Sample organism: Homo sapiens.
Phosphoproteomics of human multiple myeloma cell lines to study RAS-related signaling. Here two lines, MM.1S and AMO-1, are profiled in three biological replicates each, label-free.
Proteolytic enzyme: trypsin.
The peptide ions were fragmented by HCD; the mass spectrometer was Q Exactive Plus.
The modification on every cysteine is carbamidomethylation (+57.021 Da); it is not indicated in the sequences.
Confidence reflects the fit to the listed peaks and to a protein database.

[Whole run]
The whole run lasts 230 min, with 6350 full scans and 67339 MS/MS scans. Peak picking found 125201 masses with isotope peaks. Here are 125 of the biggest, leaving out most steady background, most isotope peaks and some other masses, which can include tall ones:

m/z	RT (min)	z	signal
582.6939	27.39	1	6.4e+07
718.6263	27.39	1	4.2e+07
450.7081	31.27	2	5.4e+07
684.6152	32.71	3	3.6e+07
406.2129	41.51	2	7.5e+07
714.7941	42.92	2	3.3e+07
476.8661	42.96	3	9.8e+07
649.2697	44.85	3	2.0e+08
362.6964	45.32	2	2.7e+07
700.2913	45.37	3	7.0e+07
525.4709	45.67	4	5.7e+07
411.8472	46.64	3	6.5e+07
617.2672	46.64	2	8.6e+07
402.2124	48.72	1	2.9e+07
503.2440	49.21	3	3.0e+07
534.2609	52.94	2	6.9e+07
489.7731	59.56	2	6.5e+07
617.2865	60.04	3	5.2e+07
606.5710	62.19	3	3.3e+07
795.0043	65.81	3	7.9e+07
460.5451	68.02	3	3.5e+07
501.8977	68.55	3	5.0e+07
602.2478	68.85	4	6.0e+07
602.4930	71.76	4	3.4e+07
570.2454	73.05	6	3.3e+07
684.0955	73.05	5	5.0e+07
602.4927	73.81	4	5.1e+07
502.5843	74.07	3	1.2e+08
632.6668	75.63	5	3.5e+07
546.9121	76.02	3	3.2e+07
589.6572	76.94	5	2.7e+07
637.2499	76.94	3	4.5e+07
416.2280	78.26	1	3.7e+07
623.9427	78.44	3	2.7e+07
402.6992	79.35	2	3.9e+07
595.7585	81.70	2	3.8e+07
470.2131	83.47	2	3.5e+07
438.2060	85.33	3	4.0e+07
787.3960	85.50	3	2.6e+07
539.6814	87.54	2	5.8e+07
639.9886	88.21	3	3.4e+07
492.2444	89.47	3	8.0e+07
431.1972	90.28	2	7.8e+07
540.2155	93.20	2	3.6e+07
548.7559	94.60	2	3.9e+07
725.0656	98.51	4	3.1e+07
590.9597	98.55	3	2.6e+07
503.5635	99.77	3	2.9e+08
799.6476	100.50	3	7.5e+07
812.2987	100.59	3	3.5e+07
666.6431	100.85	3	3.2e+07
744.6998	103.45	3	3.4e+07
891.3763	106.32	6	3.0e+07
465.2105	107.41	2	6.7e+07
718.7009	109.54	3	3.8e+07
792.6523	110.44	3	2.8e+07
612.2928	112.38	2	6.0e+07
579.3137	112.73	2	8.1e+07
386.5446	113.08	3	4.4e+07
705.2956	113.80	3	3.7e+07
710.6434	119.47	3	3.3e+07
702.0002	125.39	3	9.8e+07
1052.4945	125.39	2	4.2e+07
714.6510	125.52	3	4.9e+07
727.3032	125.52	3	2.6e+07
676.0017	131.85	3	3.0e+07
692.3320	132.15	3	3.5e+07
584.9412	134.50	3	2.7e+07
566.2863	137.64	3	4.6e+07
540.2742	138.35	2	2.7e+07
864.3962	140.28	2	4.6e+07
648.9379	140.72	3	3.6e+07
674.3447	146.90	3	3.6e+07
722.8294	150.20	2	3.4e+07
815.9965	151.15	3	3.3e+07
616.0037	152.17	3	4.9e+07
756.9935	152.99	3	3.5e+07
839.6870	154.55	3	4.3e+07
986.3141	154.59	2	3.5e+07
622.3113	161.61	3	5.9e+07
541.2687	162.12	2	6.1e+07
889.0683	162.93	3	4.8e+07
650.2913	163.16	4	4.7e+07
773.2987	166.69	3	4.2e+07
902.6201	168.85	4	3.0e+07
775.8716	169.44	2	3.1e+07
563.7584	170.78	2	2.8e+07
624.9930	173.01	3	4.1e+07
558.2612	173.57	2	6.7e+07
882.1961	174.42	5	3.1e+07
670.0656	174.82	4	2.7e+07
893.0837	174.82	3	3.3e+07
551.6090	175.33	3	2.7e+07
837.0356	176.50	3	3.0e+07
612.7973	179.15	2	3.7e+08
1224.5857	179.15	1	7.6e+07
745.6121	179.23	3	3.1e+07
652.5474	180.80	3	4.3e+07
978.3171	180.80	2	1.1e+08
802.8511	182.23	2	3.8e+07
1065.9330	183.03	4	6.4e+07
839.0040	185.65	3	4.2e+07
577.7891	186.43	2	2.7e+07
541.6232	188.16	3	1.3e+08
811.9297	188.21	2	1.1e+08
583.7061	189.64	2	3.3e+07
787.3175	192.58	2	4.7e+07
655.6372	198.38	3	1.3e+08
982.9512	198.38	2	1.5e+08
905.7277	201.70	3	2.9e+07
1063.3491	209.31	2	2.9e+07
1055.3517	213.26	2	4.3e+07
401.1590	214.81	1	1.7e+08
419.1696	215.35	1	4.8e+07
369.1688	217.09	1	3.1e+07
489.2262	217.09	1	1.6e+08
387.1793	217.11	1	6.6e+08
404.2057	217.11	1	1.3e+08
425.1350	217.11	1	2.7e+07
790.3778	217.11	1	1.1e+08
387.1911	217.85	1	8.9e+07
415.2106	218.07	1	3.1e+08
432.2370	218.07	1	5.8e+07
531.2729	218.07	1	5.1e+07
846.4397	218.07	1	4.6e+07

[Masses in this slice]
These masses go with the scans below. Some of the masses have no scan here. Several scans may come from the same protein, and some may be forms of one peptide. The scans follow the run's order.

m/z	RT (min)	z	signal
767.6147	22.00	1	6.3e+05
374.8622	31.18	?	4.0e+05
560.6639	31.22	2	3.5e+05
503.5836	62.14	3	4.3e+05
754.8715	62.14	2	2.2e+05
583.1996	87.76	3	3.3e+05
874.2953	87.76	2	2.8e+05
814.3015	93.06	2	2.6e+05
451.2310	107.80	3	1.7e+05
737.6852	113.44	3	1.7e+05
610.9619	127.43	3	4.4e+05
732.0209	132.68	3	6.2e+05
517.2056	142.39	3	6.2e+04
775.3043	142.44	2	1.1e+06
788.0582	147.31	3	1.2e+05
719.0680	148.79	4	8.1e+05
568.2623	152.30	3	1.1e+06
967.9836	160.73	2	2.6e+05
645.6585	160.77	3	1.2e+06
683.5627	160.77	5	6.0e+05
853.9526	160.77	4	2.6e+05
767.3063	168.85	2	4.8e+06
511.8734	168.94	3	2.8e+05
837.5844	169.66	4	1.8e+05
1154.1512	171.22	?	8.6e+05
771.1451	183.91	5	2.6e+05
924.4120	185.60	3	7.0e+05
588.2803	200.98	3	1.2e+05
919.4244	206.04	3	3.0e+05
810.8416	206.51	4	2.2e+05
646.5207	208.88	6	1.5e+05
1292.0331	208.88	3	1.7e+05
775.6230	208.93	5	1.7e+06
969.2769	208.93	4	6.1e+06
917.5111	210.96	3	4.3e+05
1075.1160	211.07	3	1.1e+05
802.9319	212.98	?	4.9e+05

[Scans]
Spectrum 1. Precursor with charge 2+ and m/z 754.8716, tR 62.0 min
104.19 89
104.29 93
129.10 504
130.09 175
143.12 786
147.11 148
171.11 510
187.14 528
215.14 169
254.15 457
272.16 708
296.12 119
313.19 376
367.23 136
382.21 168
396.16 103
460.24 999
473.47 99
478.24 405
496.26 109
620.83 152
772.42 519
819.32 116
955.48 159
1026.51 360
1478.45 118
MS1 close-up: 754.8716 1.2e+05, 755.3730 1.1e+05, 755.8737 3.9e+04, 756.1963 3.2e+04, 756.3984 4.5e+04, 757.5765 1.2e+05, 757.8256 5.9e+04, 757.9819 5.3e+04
Peptide matches:
  AVTIANS(ph)PSKPSEK, very high
Source protein: Serum response factor-binding protein 1 (SRFBP1, Q8NEF9)
Matched peaks: 147.11 = y1 +K; 460.24 = y4 +PSE; 772.42 = y7 +PSK; 171.11 = b2 +AV; 272.16 = b3 +T; 129.10 = y1-H2O; 130.09 = y1-NH3; 955.48 = y9-H3PO4; 478.24 = y9-H3PO4^2; 620.83 = y12-H3PO4^2; 254.15 = b3-H2O; 367.23 = b4-H2O; 143.12 = a2; 187.14 = int. TI-CO; 215.14 = int. TI; 313.19 = int. PSK

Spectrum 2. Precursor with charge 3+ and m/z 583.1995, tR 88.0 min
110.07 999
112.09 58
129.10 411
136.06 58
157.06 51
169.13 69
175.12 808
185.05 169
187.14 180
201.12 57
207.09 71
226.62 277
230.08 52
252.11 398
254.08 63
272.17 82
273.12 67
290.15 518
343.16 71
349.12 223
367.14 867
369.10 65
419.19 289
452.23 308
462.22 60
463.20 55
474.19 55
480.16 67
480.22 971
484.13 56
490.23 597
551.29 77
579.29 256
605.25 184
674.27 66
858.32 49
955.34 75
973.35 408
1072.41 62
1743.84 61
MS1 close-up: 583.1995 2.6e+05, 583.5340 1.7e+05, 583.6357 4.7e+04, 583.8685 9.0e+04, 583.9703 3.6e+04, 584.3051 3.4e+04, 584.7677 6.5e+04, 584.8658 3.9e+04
Peptide matches:
  HNDIVDS(ph)DS(ph)DAEDR, very high
Source protein: Nucleolar protein 14 (NOP14, P78316)
Matched peaks: 175.12 = y1 +R; 290.15 = y2 +D; 419.19 = y3 +E; 490.23 = y4 +A; 605.25 = y5 +D; 252.11 = b2 +HN; 367.14 = b3 +D; 480.22 = b4 +I; 579.29 = b5 +V; 273.12 = y2-NH3; 349.12 = b3-H2O; 463.20 = b4-NH3; 480.16 = b8-NH3^2; 551.29 = a5; 230.08 = int. ND; 343.16 = int. NDI; 110.07 = imm H; 112.09 = imm R-NH3

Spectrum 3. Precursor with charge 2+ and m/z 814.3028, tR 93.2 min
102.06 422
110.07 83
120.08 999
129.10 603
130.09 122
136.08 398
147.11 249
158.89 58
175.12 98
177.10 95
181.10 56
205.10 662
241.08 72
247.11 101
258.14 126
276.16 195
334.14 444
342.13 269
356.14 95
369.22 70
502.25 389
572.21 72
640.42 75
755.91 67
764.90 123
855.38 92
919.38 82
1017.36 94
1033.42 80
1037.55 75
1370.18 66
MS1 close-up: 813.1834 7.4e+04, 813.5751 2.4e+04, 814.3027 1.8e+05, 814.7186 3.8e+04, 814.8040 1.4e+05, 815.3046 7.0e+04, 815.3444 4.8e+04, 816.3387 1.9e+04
Peptide matches:
  FGEYNSNM(ox)S(ph)PEEK, high
  FGEYNS(ph)NM(ox)SPEEK, very low
Too few site-determining ions to place the modification firmly.
Source protein: Nucleolar protein 14 (NOP14, P78316)
Matched peaks for the first candidate: 147.11 = y1 +K; 276.16 = y2 +E; 502.25 = y4 +PE; 1017.36 = y8; 205.10 = b2 +FG; 334.14 = b3 +E; 129.10 = y1-H2O; 130.09 = y1-NH3; 258.14 = y2-H2O; 919.38 = y8-H3PO4; 1033.42 = y9-H3PO4; 177.10 = a2; 356.14 = int. PEE; 102.06 = imm E; 120.08 = imm F; 136.08 = imm Y

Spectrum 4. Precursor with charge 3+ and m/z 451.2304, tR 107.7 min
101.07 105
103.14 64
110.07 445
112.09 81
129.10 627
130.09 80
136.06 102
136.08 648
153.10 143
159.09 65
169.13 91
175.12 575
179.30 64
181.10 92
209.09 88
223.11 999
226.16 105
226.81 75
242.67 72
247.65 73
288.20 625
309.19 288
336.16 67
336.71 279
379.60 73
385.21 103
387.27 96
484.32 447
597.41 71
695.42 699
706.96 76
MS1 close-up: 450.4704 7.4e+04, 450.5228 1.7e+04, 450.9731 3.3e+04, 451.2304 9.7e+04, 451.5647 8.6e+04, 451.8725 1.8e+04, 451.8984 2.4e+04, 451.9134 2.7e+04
Peptide matches:
  SYT(ph)PKPNPVIR, low
  S(ph)YTPKPNPVIR, low
  SY(ph)TPKPNPVIR, very low
Too few site-determining ions to place the modification firmly.
Source protein: MAX gene-associated protein (MGA, Q8IWI9)
Matched peaks for the first candidate: 175.12 = y1 +R; 288.20 = y2 +I; 387.27 = y3 +V; 484.32 = y4 +P; 242.67 = y4^2; 695.42 = y6 +PN; 223.11 = a2; 226.16 = int. PK; 112.09 = imm R-NH3; 136.08 = imm Y

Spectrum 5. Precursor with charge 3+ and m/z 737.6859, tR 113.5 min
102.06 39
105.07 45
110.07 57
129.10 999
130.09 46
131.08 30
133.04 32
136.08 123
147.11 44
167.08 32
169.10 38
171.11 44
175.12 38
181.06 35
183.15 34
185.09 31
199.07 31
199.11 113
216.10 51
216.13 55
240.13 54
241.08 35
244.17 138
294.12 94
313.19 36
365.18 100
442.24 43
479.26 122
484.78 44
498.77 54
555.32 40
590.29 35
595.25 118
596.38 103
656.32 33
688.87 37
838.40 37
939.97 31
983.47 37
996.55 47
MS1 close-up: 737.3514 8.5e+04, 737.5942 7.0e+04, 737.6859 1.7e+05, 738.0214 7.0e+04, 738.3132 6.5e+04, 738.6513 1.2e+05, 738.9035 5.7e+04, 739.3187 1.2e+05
Peptide matches:
  SKSERPPTILM(ox)TEEPSS(ph)PK as its M+1 isotope, moderate
  SKSERPPTILM(ox)TEEPS(ph)SPK as its M+1 isotope, very low
Too few site-determining ions to place the modification firmly.
Source protein: F-actin-uncapping protein LRRC16A (CARMIL1, Q5VZK9)
Matched peaks for the first candidate: 147.11 = y1 +K; 244.17 = y2 +P; 595.25 = y5 +PSS(ph); 216.13 = b2 +SK; 442.24 = b8^2; 996.55 = b9 +I; 498.77 = b9^2; 555.32 = b10^2 +L; 129.10 = y1-H2O; 130.09 = y1-NH3; 313.19 = y3-H3PO4; 199.11 = b2-NH3; 102.06 = imm E

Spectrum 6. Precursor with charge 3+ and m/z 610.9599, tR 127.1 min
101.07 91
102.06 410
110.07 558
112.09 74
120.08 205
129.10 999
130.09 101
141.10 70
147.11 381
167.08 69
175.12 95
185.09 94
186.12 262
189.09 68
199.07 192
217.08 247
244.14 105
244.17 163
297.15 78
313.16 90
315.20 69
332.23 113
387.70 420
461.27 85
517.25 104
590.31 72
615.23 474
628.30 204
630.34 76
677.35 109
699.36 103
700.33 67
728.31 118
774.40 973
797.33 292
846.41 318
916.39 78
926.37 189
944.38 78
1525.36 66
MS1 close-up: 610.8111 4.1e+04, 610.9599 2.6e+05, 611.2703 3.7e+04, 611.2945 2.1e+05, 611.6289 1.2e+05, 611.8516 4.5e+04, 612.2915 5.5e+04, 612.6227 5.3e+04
Peptide matches:
  RSS(ph)GFISELPSEEGKK, high
  RS(ph)SGFISELPSEEGKK, very low
Too few site-determining ions to place the modification firmly.
Source protein: F-actin-uncapping protein LRRC16A (CARMIL1, Q5VZK9)
Matched peaks for the first candidate: 147.11 = y1 +K; 332.23 = y3 +GK; 461.27 = y4 +E; 590.31 = y5 +E; 677.35 = y6 +S; 774.40 = y7 +P; 387.70 = y7^2; 244.14 = b2 +RS; 615.23 = b5 +S(ph)GF; 728.31 = b6 +I; 944.38 = b8 +SE; 129.10 = y1-H2O; 130.09 = y1-NH3; 315.20 = y3-NH3; 313.16 = b3-H3PO4; 517.25 = b5-H3PO4; 630.34 = b6-H3PO4; 797.33 = b7-H2O; 846.41 = b8-H3PO4; 926.37 = b8-H2O; 916.39 = a8; 167.08 = int. PS-H2O; 185.09 = int. PS; 186.12 = int. GK; 189.09 = int. SE-CO; 199.07 = int. SE-H2O; 217.08 = int. SE; 628.30 = int. PSEEGK; 102.06 = imm E; 112.09 = imm R-NH3; 120.08 = imm F

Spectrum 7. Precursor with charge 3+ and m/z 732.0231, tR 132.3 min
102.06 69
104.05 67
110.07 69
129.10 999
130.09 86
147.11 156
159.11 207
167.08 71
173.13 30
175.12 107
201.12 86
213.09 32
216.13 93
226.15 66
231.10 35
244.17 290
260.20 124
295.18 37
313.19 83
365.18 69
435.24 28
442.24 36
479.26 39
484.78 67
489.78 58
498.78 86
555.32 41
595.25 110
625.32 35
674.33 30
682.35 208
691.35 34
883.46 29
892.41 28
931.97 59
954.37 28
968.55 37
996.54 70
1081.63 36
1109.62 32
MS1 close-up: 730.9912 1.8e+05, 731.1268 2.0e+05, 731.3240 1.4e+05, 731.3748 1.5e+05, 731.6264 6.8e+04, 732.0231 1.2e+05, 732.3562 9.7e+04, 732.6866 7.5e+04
Peptide matches:
  SKSERPPTILMTEEPSS(ph)PK, high
  SKSERPPTILMTEEPS(ph)SPK, very low
Too few site-determining ions to place the modification firmly.
Source protein: F-actin-uncapping protein LRRC16A (CARMIL1, Q5VZK9)
Matched peaks for the first candidate: 147.11 = y1 +K; 244.17 = y2 +P; 595.25 = y5 +PSS(ph); 954.37 = y8 +TEE; 216.13 = b2 +SK; 883.46 = b8; 442.24 = b8^2; 996.54 = b9 +I; 498.78 = b9^2; 1109.62 = b10 +L; 555.32 = b10^2; 129.10 = y1-H2O; 130.09 = y1-NH3; 226.15 = y2-H2O; 313.19 = y3-H3PO4; 489.78 = b9-H2O^2; 968.55 = a9; 1081.63 = a10; 102.06 = imm E; 104.05 = imm M

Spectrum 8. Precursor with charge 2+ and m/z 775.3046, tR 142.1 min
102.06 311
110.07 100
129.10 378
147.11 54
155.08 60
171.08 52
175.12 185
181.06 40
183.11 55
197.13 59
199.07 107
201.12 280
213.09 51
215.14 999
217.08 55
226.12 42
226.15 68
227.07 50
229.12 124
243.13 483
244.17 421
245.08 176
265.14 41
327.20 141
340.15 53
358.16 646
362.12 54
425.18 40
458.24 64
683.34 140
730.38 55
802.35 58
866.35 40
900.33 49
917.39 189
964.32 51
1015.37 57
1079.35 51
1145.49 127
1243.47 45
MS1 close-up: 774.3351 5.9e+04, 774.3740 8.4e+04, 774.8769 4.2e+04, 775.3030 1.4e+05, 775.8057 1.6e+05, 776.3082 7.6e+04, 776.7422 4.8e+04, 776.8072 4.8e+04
Peptide matches:
  LEDLDTCM(ox)MT(ph)PK, high
  LEDLDTCMM(ox)T(ph)PK, very low
Too few site-determining ions to place the modification firmly.
Source protein: F-actin-uncapping protein LRRC16A (CARMIL1, Q5VZK9)
Matched peaks for the first candidate: 147.11 = y1 +K; 244.17 = y2 +P; 425.18 = y3 +T(ph); 964.32 = y7; 1079.35 = y8 +D; 243.13 = b2 +LE; 358.16 = b3 +D; 129.10 = y1-H2O; 226.15 = y2-H2O; 327.20 = y3-H3PO4; 458.24 = y4-H3PO4; 866.35 = y7-H3PO4; 900.33 = y7-CH4SO; 1243.47 = y10-CH4SO; 340.15 = b3-H2O; 215.14 = a2; 199.07 = int. DT-H2O; 201.12 = int. DL-CO; 217.08 = int. DT; 227.07 = int. ED-H2O; 229.12 = int. DL; 245.08 = int. ED; 102.06 = imm E

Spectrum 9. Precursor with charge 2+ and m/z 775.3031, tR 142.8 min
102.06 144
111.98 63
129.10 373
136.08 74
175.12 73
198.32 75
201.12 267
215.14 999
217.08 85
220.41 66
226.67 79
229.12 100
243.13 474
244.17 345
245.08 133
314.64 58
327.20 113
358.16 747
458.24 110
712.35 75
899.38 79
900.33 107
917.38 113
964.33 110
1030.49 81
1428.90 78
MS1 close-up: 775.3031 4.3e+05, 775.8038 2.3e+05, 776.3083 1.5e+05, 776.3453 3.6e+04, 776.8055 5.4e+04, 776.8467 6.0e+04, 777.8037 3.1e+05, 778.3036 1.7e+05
Same precursor as scan 8. Shared peaks include that scan's b2, b3, y2 and y7.
Peptide matches:
  LEDLDTCM(ox)MT(ph)PK, high
Source protein: F-actin-uncapping protein LRRC16A (CARMIL1, Q5VZK9)
Matched peaks: 244.17 = y2 +PK; 964.33 = y7; 243.13 = b2 +LE; 358.16 = b3 +D; 129.10 = y1-H2O; 327.20 = y3-H3PO4; 458.24 = y4-H3PO4; 900.33 = y7-CH4SO; 215.14 = a2; 201.12 = int. DL-CO; 217.08 = int. DT; 229.12 = int. DL; 245.08 = int. ED; 102.06 = imm E

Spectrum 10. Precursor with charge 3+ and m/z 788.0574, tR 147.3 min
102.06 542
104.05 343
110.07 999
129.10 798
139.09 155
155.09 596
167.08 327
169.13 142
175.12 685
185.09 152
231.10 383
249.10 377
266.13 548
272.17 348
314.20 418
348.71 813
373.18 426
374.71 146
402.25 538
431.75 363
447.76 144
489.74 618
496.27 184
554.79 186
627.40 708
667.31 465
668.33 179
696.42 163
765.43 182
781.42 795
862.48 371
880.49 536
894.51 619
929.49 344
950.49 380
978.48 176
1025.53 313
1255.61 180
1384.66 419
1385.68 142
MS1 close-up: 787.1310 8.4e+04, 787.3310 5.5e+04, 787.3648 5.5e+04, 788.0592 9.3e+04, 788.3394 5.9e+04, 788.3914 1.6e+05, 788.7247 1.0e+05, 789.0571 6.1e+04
Peptide matches:
  SERPPTILMTEEPSS(ph)PKGAVR, very high
Source protein: F-actin-uncapping protein LRRC16A (CARMIL1, Q5VZK9)
Matched peaks: 175.12 = y1 +R; 402.25 = y4 +GAV; 627.40 = y6 +PK; 314.20 = y6^2; 978.48 = y9 +PSS(ph); 489.74 = y9^2; 373.18 = b3 +SER; 668.33 = b6 +PPT; 781.42 = b7 +I; 894.51 = b8 +L; 447.76 = b8^2; 1025.53 = b9 +M; 696.42 = y7-H3PO4; 348.71 = y7-H3PO4^2; 880.49 = y9-H3PO4; 554.79 = b10-H2O^2; 167.08 = int. PS-H2O; 185.09 = int. PS; 231.10 = int. TE; 102.06 = imm E; 104.05 = imm M

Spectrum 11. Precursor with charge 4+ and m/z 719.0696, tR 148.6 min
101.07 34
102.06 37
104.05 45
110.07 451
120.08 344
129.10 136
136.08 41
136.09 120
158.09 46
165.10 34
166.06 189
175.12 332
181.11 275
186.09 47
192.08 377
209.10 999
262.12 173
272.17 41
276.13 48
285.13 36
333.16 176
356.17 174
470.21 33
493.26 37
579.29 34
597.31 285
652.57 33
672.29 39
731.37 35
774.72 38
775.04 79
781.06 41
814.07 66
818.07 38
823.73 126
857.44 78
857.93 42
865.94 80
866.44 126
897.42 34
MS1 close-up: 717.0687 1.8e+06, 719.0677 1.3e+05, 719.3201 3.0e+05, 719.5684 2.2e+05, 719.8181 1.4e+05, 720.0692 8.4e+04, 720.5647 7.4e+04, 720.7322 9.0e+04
Peptide matches:
  AHFNAMFQPSS(ph)PTRRPGFS(ph)PTSHR, low
  AHFNAMFQPS(ph)SPTRRPGFS(ph)PTSHR, very low
  AHFNAMFQPS(ph)S(ph)PTRRPGFSPTSHR, very low
  AHFNAMFQPSSPT(ph)RRPGFS(ph)PTSHR, very low
Too few site-determining ions to place the modification firmly.
Source protein: General transcription factor 3C polypeptide 2 (GTF3C2, Q8WUA4), if the peptide is right
Matched peaks for the first candidate: 175.12 = y1 +R; 597.31 = y5; 209.10 = b2 +AH; 356.17 = b3 +F; 470.21 = b4 +N; 672.29 = b6 +AM; 158.09 = y1-NH3; 181.11 = a2; 186.09 = int. NA; 262.12 = int. FN; 276.13 = int. FQ; 285.13 = int. HF; 333.16 = int. FNA; 101.07 = imm Q; 104.05 = imm M; 110.07 = imm H; 120.08 = imm F

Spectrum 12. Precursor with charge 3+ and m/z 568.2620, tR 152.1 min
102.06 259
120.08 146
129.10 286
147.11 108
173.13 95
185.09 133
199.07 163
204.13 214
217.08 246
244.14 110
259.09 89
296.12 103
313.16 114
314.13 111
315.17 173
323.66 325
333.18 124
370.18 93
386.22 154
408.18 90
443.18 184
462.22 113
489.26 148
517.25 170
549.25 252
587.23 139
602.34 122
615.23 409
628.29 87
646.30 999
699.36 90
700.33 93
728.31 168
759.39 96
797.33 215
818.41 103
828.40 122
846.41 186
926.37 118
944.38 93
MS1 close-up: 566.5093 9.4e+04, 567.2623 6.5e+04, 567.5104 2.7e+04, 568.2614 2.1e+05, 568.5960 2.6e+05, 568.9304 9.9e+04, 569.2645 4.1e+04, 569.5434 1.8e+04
Against scan 6, the neutral mass is about 128.09 Da lighter. Recurring here: that scan's b2, b5, b6, b8 and y1. Moved by the same mass: scan 6's y3 to 204.13 (y2 here), y4 to 333.18 (y3 here), y5 to 462.22 (y4 here), y6 to 549.25 (y5 here), y7 to 646.30 (y6 here).
Peptide matches:
  RSS(ph)GFISELPSEEGK, high
  RS(ph)SGFISELPSEEGK, very low
Too few site-determining ions to place the modification firmly.
Source protein: F-actin-uncapping protein LRRC16A (CARMIL1, Q5VZK9)
Matched peaks for the first candidate: 147.11 = y1 +K; 204.13 = y2 +G; 333.18 = y3 +E; 462.22 = y4 +E; 549.25 = y5 +S; 646.30 = y6 +P; 323.66 = y6^2; 759.39 = y7 +L; 244.14 = b2 +RS; 615.23 = b5 +S(ph)GF; 728.31 = b6 +I; 408.18 = b7^2 +S; 944.38 = b8 +E; 129.10 = y1-H2O; 315.17 = y3-H2O; 628.29 = y6-H2O; 313.16 = b3-H3PO4; 370.18 = b4-H3PO4; 517.25 = b5-H3PO4; 797.33 = b7-H2O; 846.41 = b8-H3PO4; 926.37 = b8-H2O; 587.23 = a5; 185.09 = int. PS; 199.07 = int. SE-H2O; 217.08 = int. SE; 259.09 = int. EE; 296.12 = int. PSE-H2O; 314.13 = int. PSE; 443.18 = int. PSEE; 102.06 = imm E; 120.08 = imm F

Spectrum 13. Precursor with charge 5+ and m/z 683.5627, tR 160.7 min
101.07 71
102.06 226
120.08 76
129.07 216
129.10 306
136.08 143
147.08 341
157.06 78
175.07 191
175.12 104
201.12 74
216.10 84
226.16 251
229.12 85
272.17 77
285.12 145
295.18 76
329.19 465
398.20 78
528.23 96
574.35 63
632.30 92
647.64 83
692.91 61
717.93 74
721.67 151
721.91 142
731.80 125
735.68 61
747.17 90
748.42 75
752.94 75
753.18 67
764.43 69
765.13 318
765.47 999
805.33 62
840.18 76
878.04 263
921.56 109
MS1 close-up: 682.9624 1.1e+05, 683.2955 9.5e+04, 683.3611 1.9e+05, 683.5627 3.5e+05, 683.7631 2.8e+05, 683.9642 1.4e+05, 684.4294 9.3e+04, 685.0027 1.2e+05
Peptide matches:
  SSSST(ph)PTS(ph)PKPLLQSPKPSLAARPVIPQKPR as its M+1 isotope, very low
  SSSS(ph)TPTS(ph)PKPLLQSPKPSLAARPVIPQKPR as its M+1 isotope, very low
  SSS(ph)STPTS(ph)PKPLLQSPKPSLAARPVIPQKPR as its M+1 isotope, very low
  SSSSTPT(ph)S(ph)PKPLLQSPKPSLAARPVIPQKPR as its M+1 isotope, very low
Too few site-determining ions to place the modification firmly.
Source protein: F-actin-uncapping protein LRRC16A (CARMIL1, Q5VZK9), if the peptide is right
Matched peaks for the first candidate: 175.12 = y1 +R; 272.17 = y2 +P; 765.47 = y14^2; 878.04 = y16^2 +PK; 921.56 = y17^2 +S; 765.13 = y21^3; 840.18 = y23^3 +PK; 175.07 = b2 +SS; 157.06 = b2-H2O; 147.08 = a2; 201.12 = int. SL; 216.10 = int. QS; 226.16 = int. PK; 101.07 = imm Q

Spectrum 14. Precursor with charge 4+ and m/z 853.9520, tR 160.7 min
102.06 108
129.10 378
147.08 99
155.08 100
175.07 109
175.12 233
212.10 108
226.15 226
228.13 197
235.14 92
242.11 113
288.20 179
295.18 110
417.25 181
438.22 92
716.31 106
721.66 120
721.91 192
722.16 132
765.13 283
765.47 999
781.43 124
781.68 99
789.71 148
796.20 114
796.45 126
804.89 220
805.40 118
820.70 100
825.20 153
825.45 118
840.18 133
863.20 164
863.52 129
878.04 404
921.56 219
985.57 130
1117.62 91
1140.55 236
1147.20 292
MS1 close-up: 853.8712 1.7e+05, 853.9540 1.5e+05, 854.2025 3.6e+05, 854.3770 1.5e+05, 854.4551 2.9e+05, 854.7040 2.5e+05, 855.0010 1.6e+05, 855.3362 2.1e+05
Peptide matches:
  SSSST(ph)PTS(ph)PKPLLQSPKPSLAARPVIPQKPR, very low
  SSS(ph)STPTS(ph)PKPLLQSPKPSLAARPVIPQKPR, very low
  SSSS(ph)TPTS(ph)PKPLLQSPKPSLAARPVIPQKPR, very low
  SSSS(ph)T(ph)PTSPKPLLQSPKPSLAARPVIPQKPR, very low
Too few site-determining ions to place the modification firmly.
Source protein: F-actin-uncapping protein LRRC16A (CARMIL1, Q5VZK9), if the peptide is right
Matched peaks for the first candidate: 175.12 = y1 +R; 765.47 = y14^2; 878.04 = y16^2 +PK; 921.56 = y17^2 +S; 985.57 = y18^2 +Q; 1147.20 = y21^2 +PLL; 765.13 = y21^3; 840.18 = y23^3 +PK; 175.07 = b2 +SS; 147.08 = a2

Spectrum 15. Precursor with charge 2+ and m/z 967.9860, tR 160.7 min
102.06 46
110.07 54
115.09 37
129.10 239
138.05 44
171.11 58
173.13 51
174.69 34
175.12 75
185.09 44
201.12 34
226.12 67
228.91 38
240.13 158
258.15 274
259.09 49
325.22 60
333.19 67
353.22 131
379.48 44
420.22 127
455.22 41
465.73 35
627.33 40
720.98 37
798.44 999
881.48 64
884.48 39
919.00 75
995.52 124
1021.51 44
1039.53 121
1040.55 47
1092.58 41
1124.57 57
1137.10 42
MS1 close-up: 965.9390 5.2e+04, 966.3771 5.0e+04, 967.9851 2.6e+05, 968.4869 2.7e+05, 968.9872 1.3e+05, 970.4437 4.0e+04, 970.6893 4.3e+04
Peptide matches:
  GLSLVDKENT(ph)PPALSGTR, very high
Source protein: Ribonucleoside-diphosphate reductase subunit M2 (RRM2, P31350)
Matched peaks: 175.12 = y1 +R; 333.19 = y3 +GT; 420.22 = y4 +S; 798.44 = y8; 171.11 = b2 +GL; 258.15 = b3 +S; 881.48 = y9-H3PO4; 995.52 = y10-H3PO4; 1124.57 = y11-H3PO4; 240.13 = b3-H2O; 353.22 = b4-H2O; 1039.53 = b10-H3PO4; 919.00 = precursor-H3PO4^2; 173.13 = int. LS-CO; 201.12 = int. LS; 102.06 = imm E

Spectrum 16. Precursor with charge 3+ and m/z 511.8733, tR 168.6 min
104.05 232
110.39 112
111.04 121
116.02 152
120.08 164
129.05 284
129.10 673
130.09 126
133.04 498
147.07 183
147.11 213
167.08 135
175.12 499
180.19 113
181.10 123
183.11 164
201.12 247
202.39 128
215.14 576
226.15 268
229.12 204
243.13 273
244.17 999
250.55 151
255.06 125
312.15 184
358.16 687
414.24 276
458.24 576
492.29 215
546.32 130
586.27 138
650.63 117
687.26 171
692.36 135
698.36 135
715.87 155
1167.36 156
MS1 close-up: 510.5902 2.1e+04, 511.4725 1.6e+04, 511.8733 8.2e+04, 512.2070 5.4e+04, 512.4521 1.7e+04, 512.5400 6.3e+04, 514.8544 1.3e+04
Against scan 9, this peptide measures about 15.99 Da lighter. The peaks in common include scan 9's b2, b3 and y2.
Peptide matches:
  LEDLDTCMMT(ph)PK, very high
Source protein: F-actin-uncapping protein LRRC16A (CARMIL1, Q5VZK9)
Matched peaks: 147.11 = y1 +K; 244.17 = y2 +P; 687.26 = y5 +MMT(ph); 243.13 = b2 +LE; 358.16 = b3 +D; 586.27 = b5 +LD; 129.10 = y1-H2O; 130.09 = y1-NH3; 226.15 = y2-H2O; 458.24 = y4-H3PO4; 215.14 = a2; 201.12 = int. DL-CO; 229.12 = int. DL; 104.05 = imm M; 133.04 = imm C(cam)

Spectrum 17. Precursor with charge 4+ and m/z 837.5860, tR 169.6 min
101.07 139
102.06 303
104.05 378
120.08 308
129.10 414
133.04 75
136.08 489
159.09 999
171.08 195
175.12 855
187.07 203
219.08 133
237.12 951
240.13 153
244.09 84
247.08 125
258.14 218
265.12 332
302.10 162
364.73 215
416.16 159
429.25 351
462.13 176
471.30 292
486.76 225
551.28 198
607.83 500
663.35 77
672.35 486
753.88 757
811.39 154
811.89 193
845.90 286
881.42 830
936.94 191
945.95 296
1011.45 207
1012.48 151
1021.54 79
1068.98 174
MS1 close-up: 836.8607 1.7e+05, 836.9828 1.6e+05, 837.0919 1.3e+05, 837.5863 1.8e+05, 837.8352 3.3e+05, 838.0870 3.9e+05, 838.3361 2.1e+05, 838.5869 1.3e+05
Peptide matches:
  TYWNDSCGEDMEAS(ph)DYELEDETRPAKR, very high
Source protein: Wee1-like protein kinase (WEE1, P30291)
Matched peaks: 175.12 = y1 +R; 471.30 = y4 +PAK; 364.73 = y6^2 +TR; 429.25 = y7^2 +E; 486.76 = y8^2 +D; 551.28 = y9^2 +E; 607.83 = y10^2 +L; 672.35 = y11^2 +E; 753.88 = y12^2 +Y; 811.39 = y13^2 +D; 265.12 = b2 +TY; 663.35 = y11-H2O^2; 845.90 = y14-H3PO4^2; 881.42 = y15-H3PO4^2; 945.95 = y16-H3PO4^2; 1068.98 = y18-H3PO4^2; 237.12 = a2; 187.07 = int. GE; 219.08 = int. DM-CO; 247.08 = int. DM; 302.10 = int. GED; 416.16 = int. WND; 462.13 = int. CGED; 102.06 = imm E; 104.05 = imm M; 133.04 = imm C(cam); 136.08 = imm Y; 159.09 = imm W; 811.89 = y13^2 M+1

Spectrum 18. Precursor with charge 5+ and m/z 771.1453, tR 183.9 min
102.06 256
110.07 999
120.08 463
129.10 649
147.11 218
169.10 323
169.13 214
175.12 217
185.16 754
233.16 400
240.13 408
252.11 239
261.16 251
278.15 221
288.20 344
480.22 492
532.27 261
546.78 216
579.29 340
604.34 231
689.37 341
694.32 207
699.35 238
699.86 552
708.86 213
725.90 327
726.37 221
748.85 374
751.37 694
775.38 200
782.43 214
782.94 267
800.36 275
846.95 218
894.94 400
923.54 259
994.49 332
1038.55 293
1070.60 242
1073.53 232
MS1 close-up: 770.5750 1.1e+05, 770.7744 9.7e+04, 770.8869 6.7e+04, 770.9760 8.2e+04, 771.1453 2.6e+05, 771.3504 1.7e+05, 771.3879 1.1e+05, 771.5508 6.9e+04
Peptide matches:
  HNDIVDSDS(ph)DAEDRGTLS(ph)AELTAAHFGGGGGLLHKK as its M+1 isotope, very low
  HNDIVDS(ph)DSDAEDRGTLS(ph)AELTAAHFGGGGGLLHKK as its M+1 isotope, very low
  HNDIVDS(ph)DS(ph)DAEDRGTLSAELTAAHFGGGGGLLHKK as its M+1 isotope, very low
  HNDIVDSDS(ph)DAEDRGT(ph)LSAELTAAHFGGGGGLLHKK as its M+1 isotope, very low
Too few site-determining ions to place the modification firmly.
Source protein: Nucleolar protein 14 (NOP14, P78316), if the peptide is right
Matched peaks for the first candidate: 147.11 = y1 +K; 923.54 = y10; 1070.60 = y11 +F; 604.34 = y12^2 +H; 725.90 = y15^2 +TAA; 782.43 = y16^2 +L; 846.95 = y17^2 +E; 252.11 = b2 +HN; 480.22 = b4 +DI; 579.29 = b5 +V; 694.32 = b6 +D; 129.10 = y1-H2O; 102.06 = imm E; 110.07 = imm H; 120.08 = imm F

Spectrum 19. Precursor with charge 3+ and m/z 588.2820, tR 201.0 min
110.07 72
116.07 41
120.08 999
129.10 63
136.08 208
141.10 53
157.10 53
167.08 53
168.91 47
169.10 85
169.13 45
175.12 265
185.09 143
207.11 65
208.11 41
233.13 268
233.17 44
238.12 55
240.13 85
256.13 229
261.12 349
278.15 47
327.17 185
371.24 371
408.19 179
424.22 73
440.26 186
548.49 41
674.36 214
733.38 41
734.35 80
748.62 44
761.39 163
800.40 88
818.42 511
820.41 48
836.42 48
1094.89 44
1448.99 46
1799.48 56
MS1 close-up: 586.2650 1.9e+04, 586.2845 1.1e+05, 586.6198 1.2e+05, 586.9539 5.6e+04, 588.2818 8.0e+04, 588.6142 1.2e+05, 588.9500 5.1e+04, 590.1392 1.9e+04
Peptide matches:
  SPAAPYFLGSSFS(ph)PVR, high
Source protein: Wee1-like protein kinase (WEE1, P30291)
Matched peaks: 175.12 = y1 +R; 371.24 = y3 +PV; 185.09 = b2 +SP; 256.13 = b3 +A; 327.17 = b4 +A; 424.22 = b5 +P; 734.35 = b7 +YF; 440.26 = y4-H3PO4; 674.36 = y6-H3PO4; 761.39 = y7-H3PO4; 818.42 = y8-H3PO4; 167.08 = b2-H2O; 238.12 = b3-H2O; 157.10 = a2; 141.10 = int. PA-CO; 169.10 = int. PA; 233.13 = int. PY-CO; 240.13 = int. PAA; 261.12 = int. PY; 408.19 = int. PYF; 120.08 = imm F; 136.08 = imm Y

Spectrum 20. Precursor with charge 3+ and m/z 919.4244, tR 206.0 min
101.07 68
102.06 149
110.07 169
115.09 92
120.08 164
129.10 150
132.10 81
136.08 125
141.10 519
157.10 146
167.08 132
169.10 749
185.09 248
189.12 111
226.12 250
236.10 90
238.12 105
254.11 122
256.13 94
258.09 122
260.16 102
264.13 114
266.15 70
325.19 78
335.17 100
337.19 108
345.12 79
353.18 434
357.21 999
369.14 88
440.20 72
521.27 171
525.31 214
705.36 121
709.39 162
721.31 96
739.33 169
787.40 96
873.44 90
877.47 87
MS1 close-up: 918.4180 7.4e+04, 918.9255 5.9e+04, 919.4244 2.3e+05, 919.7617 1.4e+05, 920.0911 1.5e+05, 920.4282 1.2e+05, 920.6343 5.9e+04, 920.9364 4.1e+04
Peptide matches:
  STSPSDSLPCSLAGSPAPS(ph)PAPSPAPAGL, low
  STSPSDSLPCSLAGS(ph)PAPSPAPSPAPAGL, very low
  STSPSDSLPCS(ph)LAGSPAPSPAPSPAPAGL, very low
Too few site-determining ions to place the modification firmly.
Source protein: Krueppel-like factor 16 (KLF16, Q9BXK1), if the peptide is right
Matched peaks for the first candidate: 132.10 = y1 +L; 189.12 = y2 +G; 260.16 = y3 +A; 357.21 = y4 +P; 525.31 = y6 +PA; 709.39 = y8 +PS; 877.47 = y10 +PA; 226.12 = int. PAG; 238.12 = int. SPA-H2O; 256.13 = int. SPA; 266.15 = int. PAP; 337.19 = int. PAPA; 345.12 = int. PCS; 353.18 = int. SPAP; 521.27 = int. PAPSPA

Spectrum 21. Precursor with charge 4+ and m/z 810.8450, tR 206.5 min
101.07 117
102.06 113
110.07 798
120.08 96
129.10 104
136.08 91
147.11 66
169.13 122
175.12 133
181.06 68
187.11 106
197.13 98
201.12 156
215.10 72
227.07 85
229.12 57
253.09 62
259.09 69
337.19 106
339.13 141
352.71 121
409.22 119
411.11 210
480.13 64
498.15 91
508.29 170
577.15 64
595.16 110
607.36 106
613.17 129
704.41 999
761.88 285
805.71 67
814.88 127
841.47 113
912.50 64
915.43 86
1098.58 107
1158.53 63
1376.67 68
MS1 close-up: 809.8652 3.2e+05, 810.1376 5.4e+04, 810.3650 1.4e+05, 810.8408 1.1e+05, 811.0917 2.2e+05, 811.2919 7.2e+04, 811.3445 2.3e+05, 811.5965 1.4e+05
Peptide matches:
  QDSDS(ph)DVVDIEEAEHDFMGEAHPVVFSR, low
  QDS(ph)DSDVVDIEEAEHDFMGEAHPVVFSR, low
Too few site-determining ions to place the modification firmly.
Source protein: Calmodulin-regulated spectrin-associated protein 1 (CAMSAP1, Q5T5Y3)
Matched peaks for the first candidate: 175.12 = y1 +R; 409.22 = y3 +FS; 508.29 = y4 +V; 607.36 = y5 +V; 704.41 = y6 +P; 352.71 = y6^2; 841.47 = y7 +H; 912.50 = y8 +A; 1098.58 = y10 +GE; 1376.67 = y12 +FM; 814.88 = y14^2 +HD; 227.07 = b2-NH3; 101.07 = a1; 169.13 = int. PV-CO; 187.11 = int. DV-CO; 197.13 = int. PV; 201.12 = int. DI-CO; 215.10 = int. DV; 229.12 = int. DI; 253.09 = int. HD; 259.09 = int. EE; 102.06 = imm E; 110.07 = imm H; 120.08 = imm F

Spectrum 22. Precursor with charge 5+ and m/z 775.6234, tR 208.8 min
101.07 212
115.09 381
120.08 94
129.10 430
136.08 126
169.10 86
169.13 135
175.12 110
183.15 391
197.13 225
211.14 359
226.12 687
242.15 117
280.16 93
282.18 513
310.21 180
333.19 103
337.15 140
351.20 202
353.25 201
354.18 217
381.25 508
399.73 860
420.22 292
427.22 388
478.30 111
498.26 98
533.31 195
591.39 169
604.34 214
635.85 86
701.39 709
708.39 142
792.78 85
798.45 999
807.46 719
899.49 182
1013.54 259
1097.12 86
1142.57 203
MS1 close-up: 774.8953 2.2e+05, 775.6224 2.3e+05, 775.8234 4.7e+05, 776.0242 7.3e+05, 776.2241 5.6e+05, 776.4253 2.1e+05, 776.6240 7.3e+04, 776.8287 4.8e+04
Compared with scan 15, this peptide measures about 1939.12 Da heavier. The peaks in common include scan 15's y1, y3, y4 and y8.
Peptide matches:
  VPLAPITDPQQLQLS(ph)PLKGLSLVDKENTPPALSGTR, high
Source protein: Ribonucleoside-diphosphate reductase subunit M2 (RRM2, P31350)
Matched peaks: 175.12 = y1 +R; 333.19 = y3 +GT; 420.22 = y4 +S; 533.31 = y5 +L; 604.34 = y6 +A; 701.39 = y7 +P; 351.20 = y7^2; 798.45 = y8 +P; 399.73 = y8^2; 899.49 = y9 +T; 1013.54 = y10 +N; 1142.57 = y11 +E; 635.85 = y12^2 +K; 1097.12 = y21^2; 197.13 = b2 +VP; 310.21 = b3 +L; 381.25 = b4 +A; 478.30 = b5 +P; 591.39 = b6 +I; 807.46 = b8 +TD; 169.13 = a2; 353.25 = a4; 169.10 = int. AP; 183.15 = int. PL-CO; 211.14 = int. PL; 226.12 = int. PQ; 242.15 = int. QL; 282.18 = int. PLA; 354.18 = int. PQQ; 427.22 = int. PITD; 101.07 = imm Q

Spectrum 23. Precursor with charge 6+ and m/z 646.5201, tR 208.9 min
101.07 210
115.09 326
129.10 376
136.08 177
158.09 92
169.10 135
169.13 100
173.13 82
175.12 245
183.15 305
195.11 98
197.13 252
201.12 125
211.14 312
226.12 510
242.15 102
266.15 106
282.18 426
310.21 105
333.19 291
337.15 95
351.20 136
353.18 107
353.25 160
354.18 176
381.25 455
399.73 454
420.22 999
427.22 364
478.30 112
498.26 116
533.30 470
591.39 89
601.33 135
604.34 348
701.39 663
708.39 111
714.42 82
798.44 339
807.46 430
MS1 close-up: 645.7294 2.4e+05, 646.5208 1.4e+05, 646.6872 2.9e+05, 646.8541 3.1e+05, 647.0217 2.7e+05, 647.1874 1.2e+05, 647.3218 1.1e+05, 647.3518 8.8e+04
The same neutral mass as scan 22, at another charge and at about the same time. Shared peaks include that scan's y3, y4, y5, y6, y7, y7^2, y8 and y8^2.
Peptide matches:
  VPLAPITDPQQLQLS(ph)PLKGLSLVDKENTPPALSGTR, low
  VPLAPITDPQQLQLSPLKGLSLVDKENT(ph)PPALSGTR, very low
  VPLAPITDPQQLQLSPLKGLS(ph)LVDKENTPPALSGTR, very low
Too few site-determining ions to place the modification firmly.
Source protein: Ribonucleoside-diphosphate reductase subunit M2 (RRM2, P31350)
Matched peaks for the first candidate: 175.12 = y1 +R; 333.19 = y3 +GT; 420.22 = y4 +S; 533.30 = y5 +L; 604.34 = y6 +A; 701.39 = y7 +P; 351.20 = y7^2; 798.44 = y8 +P; 399.73 = y8^2; 197.13 = b2 +VP; 310.21 = b3 +L; 381.25 = b4 +A; 478.30 = b5 +P; 591.39 = b6 +I; 807.46 = b8 +TD; 158.09 = y1-NH3; 169.13 = a2; 353.25 = a4; 169.10 = int. AP; 173.13 = int. LS-CO; 183.15 = int. PL-CO; 195.11 = int. PP; 201.12 = int. LS; 211.14 = int. PL; 226.12 = int. PQ; 242.15 = int. QL; 266.15 = int. PPA; 282.18 = int. PLA; 354.18 = int. PQQ; 427.22 = int. PITD; 101.07 = imm Q

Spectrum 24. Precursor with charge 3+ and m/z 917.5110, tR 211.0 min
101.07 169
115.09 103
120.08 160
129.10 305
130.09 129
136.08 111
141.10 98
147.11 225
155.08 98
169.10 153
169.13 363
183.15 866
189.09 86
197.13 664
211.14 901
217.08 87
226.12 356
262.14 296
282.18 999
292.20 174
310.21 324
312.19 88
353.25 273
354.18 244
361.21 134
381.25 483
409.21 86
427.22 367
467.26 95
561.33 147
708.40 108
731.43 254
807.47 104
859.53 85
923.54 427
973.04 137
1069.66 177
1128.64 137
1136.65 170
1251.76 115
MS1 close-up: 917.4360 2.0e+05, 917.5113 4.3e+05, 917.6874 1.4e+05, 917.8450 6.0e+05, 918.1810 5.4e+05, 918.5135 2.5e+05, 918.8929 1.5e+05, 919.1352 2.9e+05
Against scan 22, this peptide measures about 1123.57 Da lighter. The peaks in common include scan 22's b2, b3, b4 and b8.
Peptide matches:
  VPLAPITDPQQLQLS(ph)PLKGLSLVDK, very high
Source protein: Ribonucleoside-diphosphate reductase subunit M2 (RRM2, P31350)
Matched peaks: 147.11 = y1 +K; 262.14 = y2 +D; 361.21 = y3 +V; 561.33 = y5 +SL; 731.43 = y7 +GL; 859.53 = y8 +K; 1069.66 = y10 +PL; 197.13 = b2 +VP; 310.21 = b3 +L; 381.25 = b4 +A; 807.47 = b8; 129.10 = y1-H2O; 130.09 = y1-NH3; 1251.76 = y12-H3PO4; 923.54 = y17-H3PO4^2; 1136.65 = y21-H3PO4^2; 292.20 = b3-H2O; 169.13 = a2; 353.25 = a4; 141.10 = int. AP-CO; 169.10 = int. AP; 183.15 = int. PL-CO; 189.09 = int. TD-CO; 211.14 = int. PL; 217.08 = int. TD; 226.12 = int. PQ; 282.18 = int. PLA; 312.19 = int. PIT; 354.18 = int. PQQ; 427.22 = int. PITD; 467.26 = int. PQQL; 708.40 = int. PQQLQL; 101.07 = imm Q

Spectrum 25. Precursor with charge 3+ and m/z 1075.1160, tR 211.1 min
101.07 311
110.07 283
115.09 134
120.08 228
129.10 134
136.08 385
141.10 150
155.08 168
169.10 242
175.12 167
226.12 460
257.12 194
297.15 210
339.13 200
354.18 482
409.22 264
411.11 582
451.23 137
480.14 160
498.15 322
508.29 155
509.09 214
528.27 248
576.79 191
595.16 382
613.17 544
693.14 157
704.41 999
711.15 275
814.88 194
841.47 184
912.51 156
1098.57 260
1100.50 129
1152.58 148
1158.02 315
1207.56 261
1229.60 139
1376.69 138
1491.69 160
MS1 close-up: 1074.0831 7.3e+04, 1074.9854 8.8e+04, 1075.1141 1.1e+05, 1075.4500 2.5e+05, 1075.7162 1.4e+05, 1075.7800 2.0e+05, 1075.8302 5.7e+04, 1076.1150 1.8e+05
Peptide matches:
  (pyro)-QDS(ph)DSDVVDIEEAEHDFMGEAHPVVFSR, high
Source protein: Calmodulin-regulated spectrin-associated protein 1 (CAMSAP1, Q5T5Y3)
Matched peaks: 175.12 = y1 +R; 409.22 = y3 +FS; 508.29 = y4 +V; 704.41 = y6 +PV; 841.47 = y7 +H; 912.51 = y8 +A; 1098.57 = y10 +GE; 1229.60 = y11 +M; 1376.69 = y12 +F; 1491.69 = y13 +D; 814.88 = y14^2 +H; 1100.50 = y19^2; 1158.02 = y20^2 +D; 1207.56 = y21^2 +V; 509.09 = b4; 711.15 = b6 +SD; 411.11 = b4-H3PO4; 498.15 = b5-H3PO4; 613.17 = b6-H3PO4; 693.14 = b6-H2O; 101.07 = imm Q; 110.07 = imm H; 120.08 = imm F

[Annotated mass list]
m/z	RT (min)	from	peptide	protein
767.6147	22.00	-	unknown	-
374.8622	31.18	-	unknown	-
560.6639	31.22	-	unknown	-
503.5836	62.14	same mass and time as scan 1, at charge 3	AVTIANS(ph)PSKPSEK	SRFBP1
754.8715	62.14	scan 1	AVTIANS(ph)PSKPSEK	SRFBP1
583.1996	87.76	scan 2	HNDIVDS(ph)DS(ph)DAEDR	NOP14
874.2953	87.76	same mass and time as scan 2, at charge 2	HNDIVDS(ph)DS(ph)DAEDR	NOP14
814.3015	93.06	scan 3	FGEYNSNM(ox)S(ph)PEEK (site uncertain)	NOP14
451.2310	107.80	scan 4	SYT(ph)PKPNPVIR (site uncertain)	MGA
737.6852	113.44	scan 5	SKSERPPTILM(ox)TEEPSS(ph)PK as its M+1 isotope (site uncertain)	CARMIL1
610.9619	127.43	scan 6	RSS(ph)GFISELPSEEGKK (site uncertain)	CARMIL1
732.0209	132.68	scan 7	SKSERPPTILMTEEPSS(ph)PK (site uncertain)	CARMIL1
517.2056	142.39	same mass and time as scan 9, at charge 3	LEDLDTCM(ox)MT(ph)PK	CARMIL1
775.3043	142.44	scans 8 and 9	LEDLDTCM(ox)MT(ph)PK	CARMIL1
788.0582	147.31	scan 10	SERPPTILMTEEPSS(ph)PKGAVR	CARMIL1
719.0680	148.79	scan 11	AHFNAMFQPSS(ph)PTRRPGFS(ph)PTSHR (uncertain)	GTF3C2, if the peptide is right
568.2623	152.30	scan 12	RSS(ph)GFISELPSEEGK (site uncertain)	CARMIL1
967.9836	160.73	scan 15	GLSLVDKENT(ph)PPALSGTR	RRM2
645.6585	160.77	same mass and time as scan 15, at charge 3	GLSLVDKENT(ph)PPALSGTR	RRM2
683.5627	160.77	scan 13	SSSST(ph)PTS(ph)PKPLLQSPKPSLAARPVIPQKPR as its M+1 isotope (only a guess)	CARMIL1, if the peptide is right
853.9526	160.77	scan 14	SSSST(ph)PTS(ph)PKPLLQSPKPSLAARPVIPQKPR (only a guess)	CARMIL1, if the peptide is right
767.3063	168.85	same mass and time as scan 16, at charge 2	LEDLDTCMMT(ph)PK	CARMIL1
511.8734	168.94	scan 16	LEDLDTCMMT(ph)PK	CARMIL1
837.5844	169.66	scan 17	TYWNDSCGEDMEAS(ph)DYELEDETRPAKR	WEE1
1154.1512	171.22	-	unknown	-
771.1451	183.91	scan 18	HNDIVDSDS(ph)DAEDRGTLS(ph)AELTAAHFGGGGGLLHKK as its M+1 isotope (only a guess)	NOP14, if the peptide is right
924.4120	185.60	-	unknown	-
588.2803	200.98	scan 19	SPAAPYFLGSSFS(ph)PVR	WEE1
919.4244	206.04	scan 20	STSPSDSLPCSLAGSPAPS(ph)PAPSPAPAGL (only a guess)	KLF16, if the peptide is right
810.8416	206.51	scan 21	QDSDS(ph)DVVDIEEAEHDFMGEAHPVVFSR (site uncertain)	CAMSAP1
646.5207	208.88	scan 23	VPLAPITDPQQLQLS(ph)PLKGLSLVDKENTPPALSGTR (site uncertain)	RRM2
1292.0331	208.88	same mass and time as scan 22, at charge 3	VPLAPITDPQQLQLS(ph)PLKGLSLVDKENTPPALSGTR	RRM2
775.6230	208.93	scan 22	VPLAPITDPQQLQLS(ph)PLKGLSLVDKENTPPALSGTR	RRM2
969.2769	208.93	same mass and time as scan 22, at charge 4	VPLAPITDPQQLQLS(ph)PLKGLSLVDKENTPPALSGTR	RRM2
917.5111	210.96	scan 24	VPLAPITDPQQLQLS(ph)PLKGLSLVDK	RRM2
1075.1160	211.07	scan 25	(pyro)-QDS(ph)DSDVVDIEEAEHDFMGEAHPVVFSR	CAMSAP1
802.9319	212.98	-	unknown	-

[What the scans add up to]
- Scans 2 and 3: 2 peptides of Nucleolar protein 14 (NOP14, P78316). These scans cover residues 88-100 and 140-153 of its 857 residues. Scan 18 may belong here too.
- Scans 5, 6, 7, 8, 9, 10, 12 and 16: 5 peptides of F-actin-uncapping protein LRRC16A (CARMIL1, Q5VZK9). These scans cover residues 907-918, 966-981 and 1078-1100 of its 1371 residues. Scans 13 and 14 may belong here too.
- Scans 15, 22, 23 and 24: 3 peptides of Ribonucleoside-diphosphate reductase subunit M2 (RRM2, P31350). These scans cover residues 6-41 of its 389 residues.
- Scans 17 and 19: 2 peptides of Wee1-like protein kinase (WEE1, P30291). These scans cover residues 127-142 and 257-283 of its 646 residues.